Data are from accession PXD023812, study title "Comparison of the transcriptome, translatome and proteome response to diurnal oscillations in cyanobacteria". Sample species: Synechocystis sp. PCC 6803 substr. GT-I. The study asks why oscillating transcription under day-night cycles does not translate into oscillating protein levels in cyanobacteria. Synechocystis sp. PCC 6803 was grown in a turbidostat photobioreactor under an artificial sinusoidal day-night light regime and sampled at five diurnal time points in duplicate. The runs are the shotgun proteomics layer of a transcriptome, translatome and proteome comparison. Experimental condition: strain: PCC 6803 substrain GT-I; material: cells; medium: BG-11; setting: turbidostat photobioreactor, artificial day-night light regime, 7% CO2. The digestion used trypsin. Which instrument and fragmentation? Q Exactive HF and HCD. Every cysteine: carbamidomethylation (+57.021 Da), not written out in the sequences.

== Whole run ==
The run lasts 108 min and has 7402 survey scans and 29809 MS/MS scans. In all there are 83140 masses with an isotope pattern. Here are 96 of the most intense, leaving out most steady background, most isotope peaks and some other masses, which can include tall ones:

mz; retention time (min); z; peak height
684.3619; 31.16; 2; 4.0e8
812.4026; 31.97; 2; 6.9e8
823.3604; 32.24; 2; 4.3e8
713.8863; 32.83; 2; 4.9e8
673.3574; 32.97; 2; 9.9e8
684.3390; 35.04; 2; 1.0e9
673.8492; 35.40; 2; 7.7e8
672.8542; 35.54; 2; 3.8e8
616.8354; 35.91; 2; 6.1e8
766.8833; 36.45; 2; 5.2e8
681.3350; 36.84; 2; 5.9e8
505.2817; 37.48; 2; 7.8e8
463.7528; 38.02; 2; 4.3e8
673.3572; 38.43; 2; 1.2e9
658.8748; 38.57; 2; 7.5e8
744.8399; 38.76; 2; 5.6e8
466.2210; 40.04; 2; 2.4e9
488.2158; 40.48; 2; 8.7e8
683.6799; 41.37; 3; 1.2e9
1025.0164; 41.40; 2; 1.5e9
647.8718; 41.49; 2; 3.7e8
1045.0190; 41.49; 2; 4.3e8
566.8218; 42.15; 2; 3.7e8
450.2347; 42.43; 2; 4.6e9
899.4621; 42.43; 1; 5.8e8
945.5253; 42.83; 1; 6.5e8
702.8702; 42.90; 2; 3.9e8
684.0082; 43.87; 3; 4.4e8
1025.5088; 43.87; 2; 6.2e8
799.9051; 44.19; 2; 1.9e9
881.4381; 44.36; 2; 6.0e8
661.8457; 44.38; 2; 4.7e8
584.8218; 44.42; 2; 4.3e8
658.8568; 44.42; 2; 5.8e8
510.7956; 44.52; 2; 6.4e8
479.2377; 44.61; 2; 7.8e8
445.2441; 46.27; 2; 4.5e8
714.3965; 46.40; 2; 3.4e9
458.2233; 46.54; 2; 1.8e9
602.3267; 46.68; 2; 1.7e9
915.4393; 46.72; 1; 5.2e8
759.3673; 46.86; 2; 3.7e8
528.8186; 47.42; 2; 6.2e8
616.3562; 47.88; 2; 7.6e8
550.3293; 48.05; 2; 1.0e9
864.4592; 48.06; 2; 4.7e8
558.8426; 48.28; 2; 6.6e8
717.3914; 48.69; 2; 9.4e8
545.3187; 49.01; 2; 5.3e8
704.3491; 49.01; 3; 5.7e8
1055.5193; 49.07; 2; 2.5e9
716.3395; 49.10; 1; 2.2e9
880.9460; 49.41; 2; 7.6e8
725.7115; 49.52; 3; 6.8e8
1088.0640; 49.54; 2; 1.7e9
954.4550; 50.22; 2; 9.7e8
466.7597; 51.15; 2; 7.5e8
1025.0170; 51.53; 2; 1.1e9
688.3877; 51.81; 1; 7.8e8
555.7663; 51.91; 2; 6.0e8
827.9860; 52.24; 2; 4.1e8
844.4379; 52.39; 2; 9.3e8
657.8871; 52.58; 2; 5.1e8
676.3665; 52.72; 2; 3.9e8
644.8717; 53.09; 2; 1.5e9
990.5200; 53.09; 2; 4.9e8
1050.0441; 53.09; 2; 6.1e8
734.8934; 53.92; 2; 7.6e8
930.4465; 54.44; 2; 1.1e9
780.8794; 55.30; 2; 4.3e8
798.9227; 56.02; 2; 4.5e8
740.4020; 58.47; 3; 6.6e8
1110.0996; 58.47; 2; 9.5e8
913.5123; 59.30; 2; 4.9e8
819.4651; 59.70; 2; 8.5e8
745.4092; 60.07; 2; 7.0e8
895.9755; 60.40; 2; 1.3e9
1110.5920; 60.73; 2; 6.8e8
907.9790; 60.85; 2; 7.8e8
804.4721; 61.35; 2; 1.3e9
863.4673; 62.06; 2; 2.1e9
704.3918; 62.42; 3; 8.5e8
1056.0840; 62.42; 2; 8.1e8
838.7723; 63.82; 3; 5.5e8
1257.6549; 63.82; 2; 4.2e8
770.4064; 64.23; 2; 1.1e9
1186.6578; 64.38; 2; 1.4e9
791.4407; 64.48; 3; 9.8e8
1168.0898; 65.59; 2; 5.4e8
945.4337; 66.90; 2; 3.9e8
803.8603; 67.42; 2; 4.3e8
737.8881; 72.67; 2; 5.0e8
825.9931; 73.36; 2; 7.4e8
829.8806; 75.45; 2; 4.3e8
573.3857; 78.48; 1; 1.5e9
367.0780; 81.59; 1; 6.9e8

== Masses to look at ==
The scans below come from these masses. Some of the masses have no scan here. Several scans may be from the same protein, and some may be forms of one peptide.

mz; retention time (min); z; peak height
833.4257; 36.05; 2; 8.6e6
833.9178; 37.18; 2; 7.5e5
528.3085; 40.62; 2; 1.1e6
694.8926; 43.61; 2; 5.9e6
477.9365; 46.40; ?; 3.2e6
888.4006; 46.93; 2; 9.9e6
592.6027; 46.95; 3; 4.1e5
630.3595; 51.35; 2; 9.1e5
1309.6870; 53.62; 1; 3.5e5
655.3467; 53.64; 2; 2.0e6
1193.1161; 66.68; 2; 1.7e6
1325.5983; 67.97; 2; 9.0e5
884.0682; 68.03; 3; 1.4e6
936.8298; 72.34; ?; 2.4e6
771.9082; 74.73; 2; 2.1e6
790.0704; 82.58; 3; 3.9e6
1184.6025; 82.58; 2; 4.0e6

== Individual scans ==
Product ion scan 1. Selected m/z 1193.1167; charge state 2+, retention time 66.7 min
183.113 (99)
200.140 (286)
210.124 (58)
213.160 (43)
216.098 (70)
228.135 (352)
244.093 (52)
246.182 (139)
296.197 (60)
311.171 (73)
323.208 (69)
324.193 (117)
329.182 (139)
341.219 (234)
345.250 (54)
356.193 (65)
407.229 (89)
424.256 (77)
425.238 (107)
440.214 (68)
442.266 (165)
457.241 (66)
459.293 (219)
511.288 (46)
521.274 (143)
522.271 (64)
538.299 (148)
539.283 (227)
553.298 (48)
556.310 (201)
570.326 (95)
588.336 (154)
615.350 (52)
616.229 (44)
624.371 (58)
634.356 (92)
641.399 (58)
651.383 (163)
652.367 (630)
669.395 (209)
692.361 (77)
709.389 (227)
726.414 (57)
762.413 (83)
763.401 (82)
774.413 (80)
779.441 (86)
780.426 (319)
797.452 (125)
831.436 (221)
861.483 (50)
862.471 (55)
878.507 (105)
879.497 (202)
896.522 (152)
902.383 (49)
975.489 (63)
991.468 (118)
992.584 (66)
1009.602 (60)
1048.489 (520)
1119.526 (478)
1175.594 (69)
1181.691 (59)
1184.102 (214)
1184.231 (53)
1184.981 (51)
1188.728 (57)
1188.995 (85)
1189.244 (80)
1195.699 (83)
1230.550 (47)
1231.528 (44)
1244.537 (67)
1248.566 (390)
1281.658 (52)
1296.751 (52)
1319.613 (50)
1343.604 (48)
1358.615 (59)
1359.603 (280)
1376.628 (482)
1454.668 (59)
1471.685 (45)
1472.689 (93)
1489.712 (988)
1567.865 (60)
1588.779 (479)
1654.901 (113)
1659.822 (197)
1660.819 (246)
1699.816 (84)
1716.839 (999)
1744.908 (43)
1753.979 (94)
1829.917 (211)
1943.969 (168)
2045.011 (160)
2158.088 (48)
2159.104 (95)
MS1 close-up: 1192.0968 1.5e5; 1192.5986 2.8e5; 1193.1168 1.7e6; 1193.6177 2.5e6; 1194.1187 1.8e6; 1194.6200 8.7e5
Fragment matches: y16 1716.839, y13 1489.712, b6-17 652.367, y9 1048.489, y12 1376.628, y14 1588.779, y10 1119.526, y11 1248.566, b2 228.135, b8-17 780.426, a2 200.140, y12-17 1359.603, y15 13C 1660.819, b3 341.219, b5-17 539.283, b7-17 709.389, y7 831.436, y4 459.293, p-18^2 1184.102, y17 1829.917, b6 669.395, b9-17 879.497, b5 556.310, y15 1659.822, y18 1943.969, b4 442.266, b6-18 651.383, y19 2045.011, y5 588.336, b9 896.522, b5-18 538.299, internal LTN 329.182, y2 246.182, b8 797.452, y8 991.468, b3-17 324.193, b4-17 425.238, b9-18 878.507, y5-18 570.326, y20 13C 2159.104, y13-17 1472.689, b8-18 779.441, y16-17 1699.816, y6 774.413, b4-18 424.256, internal LTN-18 311.171, internal TN 216.098, b3-18 323.208, b10-17 992.584, internal NLGA 356.193, b10 1009.602, y12-18 1358.615, b2-18 210.124, a6 641.399, b7 726.414, y3 345.250, internal EN 244.093, y20 2158.088, y11-18 1230.550, internal VL 213.160
Best candidate: QVLTNLGAVLQEAGCGWENVVK
Certainty: very strong, 99%

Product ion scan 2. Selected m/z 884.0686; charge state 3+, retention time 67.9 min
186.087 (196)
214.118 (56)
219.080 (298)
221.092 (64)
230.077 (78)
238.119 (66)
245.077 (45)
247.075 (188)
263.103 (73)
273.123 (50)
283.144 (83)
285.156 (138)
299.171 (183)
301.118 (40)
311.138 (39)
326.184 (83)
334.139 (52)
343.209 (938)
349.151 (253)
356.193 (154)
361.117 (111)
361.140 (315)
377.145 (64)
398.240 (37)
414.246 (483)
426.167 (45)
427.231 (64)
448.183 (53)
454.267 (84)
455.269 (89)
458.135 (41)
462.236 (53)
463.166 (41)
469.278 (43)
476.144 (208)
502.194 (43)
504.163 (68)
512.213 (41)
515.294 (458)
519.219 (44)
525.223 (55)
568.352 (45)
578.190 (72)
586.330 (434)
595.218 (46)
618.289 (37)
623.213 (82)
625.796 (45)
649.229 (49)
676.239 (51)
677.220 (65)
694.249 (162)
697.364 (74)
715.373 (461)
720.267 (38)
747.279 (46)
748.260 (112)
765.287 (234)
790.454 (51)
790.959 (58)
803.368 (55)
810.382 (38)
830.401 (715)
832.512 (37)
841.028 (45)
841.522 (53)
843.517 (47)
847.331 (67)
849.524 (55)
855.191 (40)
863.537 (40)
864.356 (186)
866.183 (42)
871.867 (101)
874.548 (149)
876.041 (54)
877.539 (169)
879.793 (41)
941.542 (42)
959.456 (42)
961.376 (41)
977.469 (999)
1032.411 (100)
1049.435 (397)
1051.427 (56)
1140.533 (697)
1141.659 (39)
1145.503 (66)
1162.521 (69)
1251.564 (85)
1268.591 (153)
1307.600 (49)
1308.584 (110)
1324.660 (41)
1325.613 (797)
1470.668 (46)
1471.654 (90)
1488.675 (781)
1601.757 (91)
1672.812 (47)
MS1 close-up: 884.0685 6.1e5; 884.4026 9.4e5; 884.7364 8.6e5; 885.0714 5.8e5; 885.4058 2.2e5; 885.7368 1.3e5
Fragment matches: y9 977.469, y3 343.209, y12 1325.613, y13 1488.675, y8 830.401, y10 1140.533, y4 414.246, y7 715.373, y5 515.294, y6 586.330, b10 1049.435, a2 219.080, internal YGQ 349.151, b7 765.287, b4 476.144, internal NA 186.087, b2 247.075, b8 864.356, internal NAI 299.171, b6 694.249, internal AAVN 356.193, y11 1268.591, y6-17^2 285.156, b7-17 748.260, b3 361.117, y12-17 1308.584, b10-17 1032.411, y14 1601.757, y13-17 1471.654, y11-17 1251.564, internal YF-28 283.144, y3-17 326.184, b5 623.213, internal ND 230.077, y7-18 697.364, internal DF 263.103, b11 1162.521, b8-17 847.331, b11-17 1145.503, b6-17 677.220, internal YG 221.092, internal NDF 377.145, internal VN 214.118, internal NDFA 448.183, internal NAIY 462.236, internal DFA 334.139, b6-18 676.239, y12-18 1307.600, y13-18 1470.668, b7-18 747.279, a5 595.218, internal YFD 426.167, y11-18^2 625.796, internal DE 245.077, y9-18 959.456, b9-17 961.376, internal YGQY 512.213, b4-18 458.135, internal YF 311.138, internal VNAI 398.240
Best candidate: DMNDFAAVNAIYGQYFDEATAPAR
Certainty: very strong, 99%

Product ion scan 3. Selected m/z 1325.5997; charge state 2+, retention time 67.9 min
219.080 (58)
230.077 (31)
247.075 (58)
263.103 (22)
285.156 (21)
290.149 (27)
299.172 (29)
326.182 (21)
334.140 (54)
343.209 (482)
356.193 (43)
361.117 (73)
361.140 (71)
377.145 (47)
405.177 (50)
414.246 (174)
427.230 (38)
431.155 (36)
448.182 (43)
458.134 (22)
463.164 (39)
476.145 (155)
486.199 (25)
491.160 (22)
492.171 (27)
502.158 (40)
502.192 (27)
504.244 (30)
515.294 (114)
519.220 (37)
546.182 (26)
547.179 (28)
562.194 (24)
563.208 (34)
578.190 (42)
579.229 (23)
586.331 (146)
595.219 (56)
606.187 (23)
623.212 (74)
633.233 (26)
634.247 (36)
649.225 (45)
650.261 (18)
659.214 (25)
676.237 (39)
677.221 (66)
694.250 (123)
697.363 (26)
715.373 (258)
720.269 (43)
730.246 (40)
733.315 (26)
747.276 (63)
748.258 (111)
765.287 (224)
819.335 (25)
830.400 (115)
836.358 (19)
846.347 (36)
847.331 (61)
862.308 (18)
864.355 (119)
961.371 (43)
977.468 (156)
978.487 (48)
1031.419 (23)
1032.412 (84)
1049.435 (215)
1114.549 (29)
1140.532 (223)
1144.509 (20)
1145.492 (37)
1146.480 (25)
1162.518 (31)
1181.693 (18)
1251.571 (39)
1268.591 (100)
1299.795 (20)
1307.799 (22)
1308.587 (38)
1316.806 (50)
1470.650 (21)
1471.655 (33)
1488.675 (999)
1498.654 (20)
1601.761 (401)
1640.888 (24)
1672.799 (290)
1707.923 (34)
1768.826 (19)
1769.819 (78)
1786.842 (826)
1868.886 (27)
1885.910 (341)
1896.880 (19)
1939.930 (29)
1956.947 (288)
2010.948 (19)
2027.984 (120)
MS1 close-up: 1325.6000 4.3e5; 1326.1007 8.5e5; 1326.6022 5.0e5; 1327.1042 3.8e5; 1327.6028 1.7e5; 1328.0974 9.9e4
Same neutral mass as scan 2, at another charge and at about the same time. The peaks in common include that scan's y6, y7, y8, y9, y10, y11, y13 and y14.
Fragment matches: y13 1488.675, y16 1786.842, y3 343.209, y14 1601.761, y17 1885.910, y15 1672.799, y18 1956.947, y7 715.373, b7 765.287, y10 1140.532, b10 1049.435, y4 414.246, y9 977.468, b4 476.145, y6 586.331, b6 694.250, y19 2027.984, b8 864.355, y8 830.400, y5 515.294, b7-17 748.258, y11 1268.591, b10-17 1032.412, y16-17 1769.819, b5 623.212, b3 361.117, b6-17 677.221, b7-18 747.276, b8-17 847.331, b2 247.075, a2 219.080, a5 595.219, internal DFA 334.140, internal DFAA 405.177, internal NDF 377.145, b9-17 961.371, internal AAVN 356.193, internal NDFA 448.182, y11-17 1251.571, b6-18 676.237, y12-17 1308.587, b11-17 1145.492, b8-18 846.347, y13-17 1471.655, b11 1162.518, internal ND 230.077, y18-17 1939.930, internal NAI 299.172, internal FAA 290.149, y17-17 1868.886, y7-18 697.363, b10-18 1031.419, b5-17 606.187, internal DF 263.103, b4-18 458.134, y3-17 326.182, internal AVN 285.156, b11-18 1144.509, a8 836.358, y19-17 2010.948, y16-18 1768.826
Best candidate: DMNDFAAVNAIYGQYFDEATAPAR
Certainty: very strong, 99%

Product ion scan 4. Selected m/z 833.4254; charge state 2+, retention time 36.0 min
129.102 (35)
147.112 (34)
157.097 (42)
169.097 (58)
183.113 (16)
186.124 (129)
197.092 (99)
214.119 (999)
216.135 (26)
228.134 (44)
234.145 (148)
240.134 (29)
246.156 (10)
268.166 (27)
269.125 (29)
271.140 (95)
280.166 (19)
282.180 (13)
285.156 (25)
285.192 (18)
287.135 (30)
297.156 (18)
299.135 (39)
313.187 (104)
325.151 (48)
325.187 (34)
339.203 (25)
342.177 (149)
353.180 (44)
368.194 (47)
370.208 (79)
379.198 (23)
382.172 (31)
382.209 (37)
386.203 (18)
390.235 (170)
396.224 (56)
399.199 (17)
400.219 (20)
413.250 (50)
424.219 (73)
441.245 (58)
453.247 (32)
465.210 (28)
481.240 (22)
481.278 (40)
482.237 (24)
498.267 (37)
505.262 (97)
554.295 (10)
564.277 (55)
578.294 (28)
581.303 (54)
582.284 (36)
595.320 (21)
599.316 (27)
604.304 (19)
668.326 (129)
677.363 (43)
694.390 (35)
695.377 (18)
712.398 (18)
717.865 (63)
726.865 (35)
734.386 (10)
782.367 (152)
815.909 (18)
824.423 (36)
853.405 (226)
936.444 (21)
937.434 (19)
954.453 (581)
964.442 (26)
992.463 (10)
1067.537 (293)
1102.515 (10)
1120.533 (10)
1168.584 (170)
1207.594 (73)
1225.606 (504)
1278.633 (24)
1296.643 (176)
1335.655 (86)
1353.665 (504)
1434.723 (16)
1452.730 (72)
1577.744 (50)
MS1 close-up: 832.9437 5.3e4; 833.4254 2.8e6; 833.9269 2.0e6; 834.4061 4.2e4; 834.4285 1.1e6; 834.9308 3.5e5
Fragment matches: b2 214.119, y9 954.453, y14 1353.665, y12 1225.606, y10 1067.537, y8 853.405, y13 1296.643, y4 390.235, y11 1168.584, y7 782.367, internal NVGA 342.177, y2 234.145, y6 668.326, a2 186.124, b3 313.187, b2-17 197.092, y5 505.262, internal NVG 271.140, y14-18 1335.655, b4 370.208, y12-18 1207.594, b5-17 424.219, y15 1452.730, y15-18^2 717.865, b5 441.245, b7-18 581.303, a5 413.250, internal VGA 228.134, b4-17 353.180, internal VG 157.097, b6 498.267, p-18^2 824.423, b7-17 582.284, b8-18 694.390, y1-18 129.102, y15^2 726.865, y1 147.112, internal TAN 287.135, internal TAN-18 269.125, b7 599.316, y2-18 216.135, internal VGAG 285.156, y13-18 1278.633, b6-17 481.240, y9-18 936.444, internal ITAN 400.219, y12-18^2 604.304, y9-17 937.434, b8 712.398, b8-17 695.377, a3 285.192, y15-18 1434.723
Best candidate: VNVGAGTITANYDGVSK
Certainty: very strong, 98%

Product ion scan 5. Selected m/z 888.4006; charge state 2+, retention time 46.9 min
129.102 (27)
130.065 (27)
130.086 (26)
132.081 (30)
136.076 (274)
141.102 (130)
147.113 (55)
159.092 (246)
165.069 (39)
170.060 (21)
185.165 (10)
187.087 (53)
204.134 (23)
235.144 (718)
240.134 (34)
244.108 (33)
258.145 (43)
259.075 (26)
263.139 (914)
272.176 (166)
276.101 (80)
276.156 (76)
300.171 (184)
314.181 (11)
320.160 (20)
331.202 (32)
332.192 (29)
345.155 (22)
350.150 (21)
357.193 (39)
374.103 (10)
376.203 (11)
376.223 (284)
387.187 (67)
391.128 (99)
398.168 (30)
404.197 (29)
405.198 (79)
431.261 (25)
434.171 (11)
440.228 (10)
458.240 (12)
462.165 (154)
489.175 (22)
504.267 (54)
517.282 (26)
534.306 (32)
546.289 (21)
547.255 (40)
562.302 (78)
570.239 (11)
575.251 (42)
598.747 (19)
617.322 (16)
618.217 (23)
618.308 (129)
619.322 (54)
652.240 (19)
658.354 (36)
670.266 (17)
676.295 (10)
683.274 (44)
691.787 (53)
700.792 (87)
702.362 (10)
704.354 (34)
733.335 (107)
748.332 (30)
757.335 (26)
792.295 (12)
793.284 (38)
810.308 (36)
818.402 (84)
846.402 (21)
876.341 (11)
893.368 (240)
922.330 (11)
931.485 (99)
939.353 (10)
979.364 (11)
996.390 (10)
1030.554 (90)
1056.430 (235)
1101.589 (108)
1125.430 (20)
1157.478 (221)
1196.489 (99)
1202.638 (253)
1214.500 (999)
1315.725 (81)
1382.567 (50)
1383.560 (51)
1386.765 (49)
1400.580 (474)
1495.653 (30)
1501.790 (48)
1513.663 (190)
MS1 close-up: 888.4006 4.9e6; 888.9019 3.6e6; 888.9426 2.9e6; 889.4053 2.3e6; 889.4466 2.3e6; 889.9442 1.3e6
Fragment matches: y10 1214.500, b2 263.139, a2 235.144, y11 1400.580, b3 376.223, Imm-Y 136.076, Imm-W 159.092, y7 893.368, y8 1056.430, y9 1157.478, y12 1513.663, internal LW 300.171, internal LW-28 272.176, y5 618.308, y6 733.335, y10-18 1196.489, y11^2 700.792, y3 405.198, b4 562.302, y2 276.156, y3-18 387.187, y1 147.113, y4 504.267, b5 619.322, y11-18^2 691.787, y11-17 1383.560, y11-18 1382.567, y2-18 258.145, internal LWG 357.193, internal WG 244.108, a4 534.306, y12-18 1495.653, y12-18^2 748.332, y1-18 129.102, y12^2 757.335, y1-17 130.086, internal CDNV 489.175, internal WGT 345.155, y10-18^2 598.747, internal LWGT 458.240, y7-17 876.341, y9-18^2 570.239, b6-18 702.362
Best candidate: YVLWGTYCDNVEEK
Certainty: very strong, 99%
Apparently also in the isolation window: M[Oxidation]QDAITAVINSADVQGK (2+, m/z 888.94): y2 204.134, b2 276.101, y3 332.192, b3 391.128, y4 431.261, b4 462.165, y5 546.289, b5 575.251, y6 617.322, b6 676.295, y7 704.354, y8 818.402, b8 846.402, y9 931.485, y10 1030.554, y11 1101.589, y12 1202.638, y13 1315.725, y14 1386.765, y15 1501.790

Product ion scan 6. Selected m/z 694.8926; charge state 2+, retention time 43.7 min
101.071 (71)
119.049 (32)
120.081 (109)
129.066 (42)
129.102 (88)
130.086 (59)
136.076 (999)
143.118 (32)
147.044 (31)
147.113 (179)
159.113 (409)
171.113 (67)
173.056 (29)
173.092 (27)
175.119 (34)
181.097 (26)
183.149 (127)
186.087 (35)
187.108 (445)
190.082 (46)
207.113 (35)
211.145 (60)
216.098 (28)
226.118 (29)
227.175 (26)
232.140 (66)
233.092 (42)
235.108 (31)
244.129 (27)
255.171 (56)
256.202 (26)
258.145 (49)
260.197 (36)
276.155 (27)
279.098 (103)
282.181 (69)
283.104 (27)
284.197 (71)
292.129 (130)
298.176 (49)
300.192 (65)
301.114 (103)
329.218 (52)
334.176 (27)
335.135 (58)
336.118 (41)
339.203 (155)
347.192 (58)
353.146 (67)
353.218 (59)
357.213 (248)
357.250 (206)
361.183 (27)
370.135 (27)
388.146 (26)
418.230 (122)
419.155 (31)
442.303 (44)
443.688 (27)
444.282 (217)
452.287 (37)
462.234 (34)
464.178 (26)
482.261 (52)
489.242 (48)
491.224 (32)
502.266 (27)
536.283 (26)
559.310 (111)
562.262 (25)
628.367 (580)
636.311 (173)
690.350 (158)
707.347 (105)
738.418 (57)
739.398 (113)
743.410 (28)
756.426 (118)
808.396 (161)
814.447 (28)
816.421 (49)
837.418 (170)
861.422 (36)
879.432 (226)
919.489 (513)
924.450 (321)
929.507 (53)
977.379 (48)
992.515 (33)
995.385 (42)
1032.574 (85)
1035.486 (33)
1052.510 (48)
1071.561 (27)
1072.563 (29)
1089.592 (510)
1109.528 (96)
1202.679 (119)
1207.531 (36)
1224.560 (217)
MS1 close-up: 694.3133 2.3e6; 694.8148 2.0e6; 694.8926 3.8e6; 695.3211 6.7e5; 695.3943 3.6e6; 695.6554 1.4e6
Fragment matches: Imm-Y 136.076, y6 628.367, y8 919.489, y10 1089.592, b2 187.108, a2 159.113, b4 357.213, y1 147.113, b4-18 339.203, internal PI-28 183.149, y4 418.230, y11 1202.679, y7 756.426, y7-17 739.398, y1-18 129.102, y9 1032.574, Imm-Q 101.071, internal IGI 284.197, b3-18 282.181, internal IG 171.113, b3 300.192, internal PI 211.145, internal PIAA 353.218, y1-17 130.086, y3 347.192, y7-18 738.418, a4 329.218, internal PIAAE 482.261, y2-18 258.145, b5-18 452.287, internal GIYQ 462.234, internal IG-28 143.118, internal QP 226.118, y10-17 1072.563, b7-18 743.410, y2 276.155, internal GIY 334.176, internal IYQP 502.266
Best candidate: SVIGIYQPIAAEK
Certainty: very strong, 99%
Apparently also in the isolation window: FSGAQAEGCSPIATAFQEGR (3+, m/z 695.32): y1 175.119, y2 232.140, b2 235.108, b3 292.129, y3 361.183, y4 489.242, b5 491.224, b6 562.262, y5 636.311, y6 707.347, y7 808.396, y8 879.432, y9 992.515, b10 995.385

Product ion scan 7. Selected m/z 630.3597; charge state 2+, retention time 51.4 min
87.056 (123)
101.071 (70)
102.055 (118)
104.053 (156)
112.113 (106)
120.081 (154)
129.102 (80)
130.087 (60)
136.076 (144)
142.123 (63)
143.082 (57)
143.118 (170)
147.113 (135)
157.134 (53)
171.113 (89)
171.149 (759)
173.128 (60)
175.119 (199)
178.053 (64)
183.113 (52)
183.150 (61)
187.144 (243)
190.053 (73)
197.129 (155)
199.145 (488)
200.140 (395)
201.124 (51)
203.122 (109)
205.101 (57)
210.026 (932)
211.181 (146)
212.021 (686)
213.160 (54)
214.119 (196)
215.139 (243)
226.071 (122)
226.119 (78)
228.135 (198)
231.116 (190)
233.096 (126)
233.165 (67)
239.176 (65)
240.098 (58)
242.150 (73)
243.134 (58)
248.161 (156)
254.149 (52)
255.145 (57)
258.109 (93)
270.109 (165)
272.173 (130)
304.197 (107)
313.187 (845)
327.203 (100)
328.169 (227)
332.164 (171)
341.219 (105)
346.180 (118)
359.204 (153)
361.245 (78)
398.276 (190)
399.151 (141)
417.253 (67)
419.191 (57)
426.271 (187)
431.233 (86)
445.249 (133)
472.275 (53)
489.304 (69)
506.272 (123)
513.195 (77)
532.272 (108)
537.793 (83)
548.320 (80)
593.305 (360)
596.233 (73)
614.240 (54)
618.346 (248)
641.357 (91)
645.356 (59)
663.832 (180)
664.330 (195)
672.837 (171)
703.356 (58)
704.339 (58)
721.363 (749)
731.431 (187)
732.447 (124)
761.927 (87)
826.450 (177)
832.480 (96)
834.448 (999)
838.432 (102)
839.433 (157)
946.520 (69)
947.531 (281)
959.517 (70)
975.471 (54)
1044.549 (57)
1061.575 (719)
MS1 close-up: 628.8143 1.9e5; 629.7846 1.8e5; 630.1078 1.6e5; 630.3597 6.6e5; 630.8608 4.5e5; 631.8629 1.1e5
Fragment matches: y7 834.448, b3 313.187, a2 171.149, y6 721.363, y9 1061.575, b2 199.145, y5 593.305, y8 947.531, y1 175.119, a4 398.276, b4 426.271, Imm-F 120.081, y3 359.204, y2 272.173, Imm-N 87.056, y4 506.272, internal NIL 341.219, internal VNI 327.203, Imm-Q 101.071, y6-17 704.339, y6-18 703.356, internal SFSP 419.191, y2-17 255.145, y9-17 1044.549
Best candidate: VVNILQSFSPR
Certainty: very strong, 99%
Apparently also in the isolation window: ITMVVPGDENTIEQLTK (3+, m/z 630.00): y1 147.113, b2 215.139, y2 248.161, b3 346.180, y3 361.245, b4 445.249, y4 489.304, y5 618.346, y6 731.431, y7 832.480, y8 946.520

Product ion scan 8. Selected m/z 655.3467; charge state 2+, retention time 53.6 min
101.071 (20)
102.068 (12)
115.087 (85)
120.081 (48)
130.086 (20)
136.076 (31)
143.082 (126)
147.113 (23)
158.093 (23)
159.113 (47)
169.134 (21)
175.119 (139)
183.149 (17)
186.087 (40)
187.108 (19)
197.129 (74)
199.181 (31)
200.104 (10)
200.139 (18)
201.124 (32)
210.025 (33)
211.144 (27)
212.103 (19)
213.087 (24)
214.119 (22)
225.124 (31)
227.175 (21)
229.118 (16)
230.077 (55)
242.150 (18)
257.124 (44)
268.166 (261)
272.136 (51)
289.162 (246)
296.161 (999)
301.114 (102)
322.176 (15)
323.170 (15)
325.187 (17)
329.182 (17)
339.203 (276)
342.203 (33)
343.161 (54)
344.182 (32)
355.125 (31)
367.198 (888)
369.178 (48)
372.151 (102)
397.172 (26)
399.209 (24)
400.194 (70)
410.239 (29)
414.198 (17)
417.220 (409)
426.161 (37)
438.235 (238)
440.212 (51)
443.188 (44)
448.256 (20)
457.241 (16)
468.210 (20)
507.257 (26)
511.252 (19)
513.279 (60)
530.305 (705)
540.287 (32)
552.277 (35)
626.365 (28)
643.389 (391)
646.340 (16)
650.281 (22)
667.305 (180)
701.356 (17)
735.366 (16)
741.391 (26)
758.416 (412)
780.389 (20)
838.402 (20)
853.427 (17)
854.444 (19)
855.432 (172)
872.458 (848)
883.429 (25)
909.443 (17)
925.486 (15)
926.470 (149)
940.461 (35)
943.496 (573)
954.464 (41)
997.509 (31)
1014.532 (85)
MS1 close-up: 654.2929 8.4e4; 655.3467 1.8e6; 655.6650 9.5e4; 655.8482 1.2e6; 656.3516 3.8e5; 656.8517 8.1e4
Fragment matches: b3 296.161, b4 367.198, y7 872.458, y4 530.305, y8 943.496, y6 758.416, y3 417.220, y5 643.389, a4 339.203, a3 268.166, y2 289.162, b5 438.235, b7 667.305, y7-17 855.432, y8-17 926.470, y1 175.119, internal AA 143.082, internal AAND 372.151, internal AND 301.114, internal AA-28 115.087, y9 1014.532, a2 197.129, y3-17 400.194, y4-17 513.279, internal ND 230.077, internal NDI 343.161, y2-17 272.136, internal AAN 257.124, internal AN 186.087, b6 552.277, internal DIL 342.203, internal DI-28 201.124, internal IL-28 199.181, b2 225.124, y9-17 997.509, a5 410.239, y5-17 626.365, y6-17 741.391, y3-18 399.209, y1-17 158.093, b7-17 650.281, internal AAA 214.119, internal IL 227.175, b8 780.389, Imm-Q 101.071, y7-18 854.444, internal LQ 242.150, internal ANDI 414.198, p-18^2 646.340, internal DI 229.118, y8-18 925.486
Best candidate: [Gln->pyro-Glu]-QLAAANDILQNR
Certainty: very strong, 99%

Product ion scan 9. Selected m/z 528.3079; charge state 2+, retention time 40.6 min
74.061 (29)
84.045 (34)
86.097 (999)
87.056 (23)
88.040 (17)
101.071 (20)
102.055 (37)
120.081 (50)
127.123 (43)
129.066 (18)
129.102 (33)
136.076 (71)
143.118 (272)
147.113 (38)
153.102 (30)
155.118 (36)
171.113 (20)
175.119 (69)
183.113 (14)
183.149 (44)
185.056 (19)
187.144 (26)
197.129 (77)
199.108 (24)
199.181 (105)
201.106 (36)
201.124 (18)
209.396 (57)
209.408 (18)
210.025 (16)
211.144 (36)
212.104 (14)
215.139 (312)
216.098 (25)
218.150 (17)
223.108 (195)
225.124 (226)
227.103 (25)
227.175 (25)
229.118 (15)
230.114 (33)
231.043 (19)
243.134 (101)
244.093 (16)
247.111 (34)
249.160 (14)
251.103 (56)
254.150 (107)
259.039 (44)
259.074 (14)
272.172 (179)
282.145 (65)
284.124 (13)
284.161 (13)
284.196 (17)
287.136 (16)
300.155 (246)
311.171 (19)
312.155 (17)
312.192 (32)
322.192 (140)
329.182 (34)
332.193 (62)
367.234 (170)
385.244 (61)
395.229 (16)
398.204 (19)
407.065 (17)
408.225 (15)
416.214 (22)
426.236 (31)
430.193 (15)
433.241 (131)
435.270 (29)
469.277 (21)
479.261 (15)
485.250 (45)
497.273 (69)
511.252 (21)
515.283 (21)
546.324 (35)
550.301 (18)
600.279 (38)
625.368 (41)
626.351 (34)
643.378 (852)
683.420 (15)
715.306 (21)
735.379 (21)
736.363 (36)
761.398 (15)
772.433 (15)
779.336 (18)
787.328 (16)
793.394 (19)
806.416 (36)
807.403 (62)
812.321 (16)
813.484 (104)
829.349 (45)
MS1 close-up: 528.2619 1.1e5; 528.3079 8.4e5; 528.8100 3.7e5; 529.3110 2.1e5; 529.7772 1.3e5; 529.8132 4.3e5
Fragment matches: Imm-L/I 86.097, y6 643.378, a2 215.139, internal LG-28 143.118, b3 300.155, b2-18 225.124, y6^2 322.192, y4 433.241, y8 813.484, b2 243.134, internal PLTNA 497.273, b3-18 282.145, y3 332.193, internal IP-28 183.149, y6-18 625.368, y1 147.113, a1 102.055, internal IP 211.144, y5 546.324, y6-17 626.351, internal LTN 329.182, Imm-E-18 84.045, y1-18 129.102, internal PLT 312.192, internal PLTN 426.236, Imm-T 74.061, internal TN 216.098, Imm-N 87.056, y4-17 416.214, internal LG 171.113, internal LTN-18 311.171, y2-17 201.124, y2 218.150, internal LGI 284.196, internal TNA 287.136, b4-18 395.229
Best candidate: ELGIPLTNAK
Certainty: very strong, 99%

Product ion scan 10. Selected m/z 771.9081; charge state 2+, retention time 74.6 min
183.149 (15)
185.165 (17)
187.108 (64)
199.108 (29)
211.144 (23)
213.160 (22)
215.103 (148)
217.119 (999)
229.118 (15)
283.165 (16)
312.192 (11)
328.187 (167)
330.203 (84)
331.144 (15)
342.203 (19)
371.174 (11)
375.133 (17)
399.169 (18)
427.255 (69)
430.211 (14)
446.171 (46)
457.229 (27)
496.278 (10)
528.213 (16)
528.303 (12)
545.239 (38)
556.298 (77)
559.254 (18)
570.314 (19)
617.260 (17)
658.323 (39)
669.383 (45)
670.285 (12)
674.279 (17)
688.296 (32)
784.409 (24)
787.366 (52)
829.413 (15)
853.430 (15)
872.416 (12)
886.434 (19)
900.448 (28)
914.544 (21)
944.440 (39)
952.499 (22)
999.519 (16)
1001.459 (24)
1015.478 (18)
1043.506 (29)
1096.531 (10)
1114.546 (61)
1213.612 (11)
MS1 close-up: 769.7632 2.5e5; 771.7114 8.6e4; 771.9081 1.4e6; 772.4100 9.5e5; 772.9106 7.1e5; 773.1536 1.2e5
Fragment matches: y2 217.119, b3 328.187, b2 215.103, y3 330.203, b5 556.298, b4 427.255, a2 187.108, b10 1114.546, internal DCVA 446.171, b6 669.383, b8 944.440, y2-18 199.108, b9 1043.506, internal VEID 457.229, b7 784.409, internal LP 211.144, internal VL 213.160, internal LVE 342.203, internal DCV 375.133, internal VL-28 185.165, internal LP-28 183.149, internal VE 229.118, internal CVA 331.144, internal CVAV 430.211, a5 528.303, b11 1213.612, y3-18 312.192, b10-18 1096.531
Best candidate: DVLVEIDCVAVLPT
Certainty: very strong, 99%

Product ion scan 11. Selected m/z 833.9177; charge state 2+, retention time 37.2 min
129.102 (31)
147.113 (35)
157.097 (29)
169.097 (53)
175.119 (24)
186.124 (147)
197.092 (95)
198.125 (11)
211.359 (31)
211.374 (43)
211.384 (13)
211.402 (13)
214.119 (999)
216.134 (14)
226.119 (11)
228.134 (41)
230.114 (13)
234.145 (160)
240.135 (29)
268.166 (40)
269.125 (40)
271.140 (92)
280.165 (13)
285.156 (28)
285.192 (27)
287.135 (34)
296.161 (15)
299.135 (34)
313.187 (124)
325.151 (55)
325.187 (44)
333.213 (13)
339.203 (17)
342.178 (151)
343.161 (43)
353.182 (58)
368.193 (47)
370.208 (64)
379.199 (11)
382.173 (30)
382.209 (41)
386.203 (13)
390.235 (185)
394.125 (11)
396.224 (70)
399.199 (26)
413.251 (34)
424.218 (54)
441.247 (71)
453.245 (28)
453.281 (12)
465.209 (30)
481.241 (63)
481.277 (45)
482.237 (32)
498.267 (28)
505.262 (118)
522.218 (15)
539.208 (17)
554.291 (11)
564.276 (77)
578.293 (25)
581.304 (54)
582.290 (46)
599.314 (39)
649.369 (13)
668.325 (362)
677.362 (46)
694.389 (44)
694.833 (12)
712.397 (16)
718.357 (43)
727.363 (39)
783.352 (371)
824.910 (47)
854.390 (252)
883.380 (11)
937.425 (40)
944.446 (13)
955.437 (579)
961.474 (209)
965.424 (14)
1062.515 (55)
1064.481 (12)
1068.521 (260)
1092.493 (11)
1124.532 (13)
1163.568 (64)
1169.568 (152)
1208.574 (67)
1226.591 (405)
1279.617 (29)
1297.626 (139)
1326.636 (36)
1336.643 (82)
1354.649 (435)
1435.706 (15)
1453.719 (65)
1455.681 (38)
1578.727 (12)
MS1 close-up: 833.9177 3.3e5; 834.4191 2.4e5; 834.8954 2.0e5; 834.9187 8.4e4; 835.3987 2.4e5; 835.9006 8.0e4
Compared with scan 4, this peptide measures about 0.98 Da heavier. Shared peaks include scan 4's b6, b7, b8, y1, y2, y4, y5 and y6. Shifted by that mass: scan 4's y7 to 783.352, y8 to 854.390, y9 to 955.437, y10 to 1068.521, y11 to 1169.568.
Fragment matches: b2 214.119, y9 955.437, y14 1354.649, y12 1226.591, y7 783.352, y6 668.325, y10 1068.521, y8 854.390, y4 390.235, y2 234.145, y11 1169.568, internal NVGA 342.178, a2 186.124, y13 1297.626, b3 313.187, y5 505.262, b2-17 197.092, internal NVG 271.140, y14-18 1336.643, b5 441.247, y12-18 1208.574, y15 1453.719, b4 370.208, b6-17 481.241, b4-17 353.182, b5-17 424.218, b7-18 581.304, p-18^2 824.910, b7-17 582.290, b8-18 694.389, y15-18^2 718.357, internal VGA 228.134, y9-18 937.425, y15^2 727.363, b7 599.314, y1 147.113, a5 413.251, internal GAGT 287.135, y1-18 129.102, internal VG 157.097, y13-18 1279.617, b6 498.267, internal VGAG 285.156, a3 285.192, b8 712.397, y15-18 1435.706, b3-17 296.161, y2-18 216.134, internal AGT 230.114, y3 333.213, internal N[Deamidated]YD 394.125
Best candidate: VNVGAGTITAN[Deamidated]YDGVSK
Certainty: very strong, 98%

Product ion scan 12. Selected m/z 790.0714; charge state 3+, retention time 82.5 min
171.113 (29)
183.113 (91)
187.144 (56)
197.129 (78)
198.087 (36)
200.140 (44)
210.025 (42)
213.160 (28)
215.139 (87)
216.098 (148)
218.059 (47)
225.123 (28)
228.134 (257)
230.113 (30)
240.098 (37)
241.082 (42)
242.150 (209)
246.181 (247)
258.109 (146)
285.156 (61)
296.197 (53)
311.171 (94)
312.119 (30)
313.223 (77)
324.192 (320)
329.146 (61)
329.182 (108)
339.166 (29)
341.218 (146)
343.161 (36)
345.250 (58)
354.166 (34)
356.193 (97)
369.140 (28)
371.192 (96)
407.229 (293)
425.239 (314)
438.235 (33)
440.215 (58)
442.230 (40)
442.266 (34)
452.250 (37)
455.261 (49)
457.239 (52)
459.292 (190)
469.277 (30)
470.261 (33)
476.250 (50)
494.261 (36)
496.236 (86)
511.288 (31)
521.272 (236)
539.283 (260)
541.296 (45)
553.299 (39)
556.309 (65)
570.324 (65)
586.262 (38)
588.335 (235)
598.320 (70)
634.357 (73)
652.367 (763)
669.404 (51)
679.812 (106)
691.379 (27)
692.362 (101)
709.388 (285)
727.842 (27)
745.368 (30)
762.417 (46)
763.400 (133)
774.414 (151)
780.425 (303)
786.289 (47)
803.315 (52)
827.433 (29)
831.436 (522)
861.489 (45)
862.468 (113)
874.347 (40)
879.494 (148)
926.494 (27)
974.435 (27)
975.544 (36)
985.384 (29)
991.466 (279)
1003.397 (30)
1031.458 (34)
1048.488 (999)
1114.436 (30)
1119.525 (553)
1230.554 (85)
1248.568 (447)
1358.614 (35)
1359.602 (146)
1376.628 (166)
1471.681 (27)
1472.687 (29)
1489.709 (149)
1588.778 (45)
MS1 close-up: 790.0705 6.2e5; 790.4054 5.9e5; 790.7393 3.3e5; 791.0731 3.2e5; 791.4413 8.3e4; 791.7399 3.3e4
Compared with scan 1, this peptide measures about 17.03 Da lighter. Recurring here: scan 1's y7, y8, y9, y10, y11, y12, y13 and y14. Shifted by that mass: that scan's b3 to 324.192, b4 to 425.239, b5 to 539.283, b6 to 652.367, b7 to 709.388.
Fragment matches: y9 1048.488, b6 652.367, y10 1119.525, y7 831.436, y11 1248.568, b3 324.192, b4 425.239, b8 780.425, b4-18 407.229, b7 709.388, y8 991.466, b5 539.283, internal NL 228.134, y2 246.181, b5-18 521.272, y5 588.335, internal LQ 242.150, y4 459.292, y12 1376.628, y6 774.414, y13 1489.709, b9 879.494, internal TN 216.098, internal VLQ 341.218, internal QE 258.109, y12-17 1359.602, b8-17 763.400, b9-17 862.468, internal LTN 329.182, y12-18^2 679.812, b7-17 692.362, internal NLGA 356.193, internal LQE 371.192, internal LTN-18 311.171, a2 183.113, internal LT 215.139, y8^2 496.236, y11-18 1230.554, internal LT-18 197.129, b6-18 634.357, y5-18 570.324, internal QEA 329.146, internal NLG 285.156, y3 345.250, internal LT-28 187.144, a3 296.197, internal GC 218.059, b8-18 762.417, b9-18 861.489, y14 1588.778, internal NL-28 200.140, internal LQEA 442.230, internal QE-18 240.098, internal TN-18 198.087, b10-17 975.544, internal ENV 343.161, y12-18 1358.614, y4-17 442.266, y9-17 1031.458, internal VLQE 470.261, a5 511.288, internal QE-28 230.113, y13-17 1472.687, internal LG 171.113, internal VL 213.160, b7-18 691.379, y8-17 974.435
Best candidate: [Gln->pyro-Glu]-QVLTNLGAVLQEAGCGWENVVK
Certainty: very strong, 99%

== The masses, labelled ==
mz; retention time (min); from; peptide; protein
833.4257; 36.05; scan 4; VNVGAGTITANYDGVSK; glmU
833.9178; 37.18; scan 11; VNVGAGTITAN[Deamidated]YDGVSK; glmU
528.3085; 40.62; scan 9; ELGIPLTNAK; histidine kinase (P72728)
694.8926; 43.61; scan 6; SVIGIYQPIAAEK; histidine kinase (P72728)
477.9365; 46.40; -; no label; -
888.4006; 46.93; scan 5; YVLWGTYCDNVEEK; Ssl2595 protein (P73587)
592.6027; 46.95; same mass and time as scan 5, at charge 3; YVLWGTYCDNVEEK; Ssl2595 protein (P73587)
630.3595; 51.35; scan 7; VVNILQSFSPR; histidine kinase (P72728)
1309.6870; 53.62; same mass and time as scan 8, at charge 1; [Gln->pyro-Glu]-QLAAANDILQNR; glmU
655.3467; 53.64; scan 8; [Gln->pyro-Glu]-QLAAANDILQNR; glmU
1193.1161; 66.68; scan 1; QVLTNLGAVLQEAGCGWENVVK; slr0709
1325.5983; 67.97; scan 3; DMNDFAAVNAIYGQYFDEATAPAR; slr0709
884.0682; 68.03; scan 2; DMNDFAAVNAIYGQYFDEATAPAR; slr0709
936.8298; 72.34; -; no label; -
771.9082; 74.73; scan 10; DVLVEIDCVAVLPT; slr0709
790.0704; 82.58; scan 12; [Gln->pyro-Glu]-QVLTNLGAVLQEAGCGWENVVK; slr0709
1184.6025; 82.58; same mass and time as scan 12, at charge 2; [Gln->pyro-Glu]-QVLTNLGAVLQEAGCGWENVVK; slr0709

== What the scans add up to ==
- Scans 1, 2, 3, 10 and 12: 3 peptides of RutC family protein slr0709 (slr0709, P52761). These scans cover residues 55-76, 83-106 and 117-130 of its 130 residues.
- Scans 4, 8 and 11: 2 peptides of Bifunctional protein GlmU (glmU, Q55504). These scans cover residues 228-239 and 372-388 of its 456 residues.
- Scans 6, 7 and 9: 3 peptides of histidine kinase (slr1414, P72728). These scans cover residues 129-139, 215-224 and 285-297 of its 437 residues.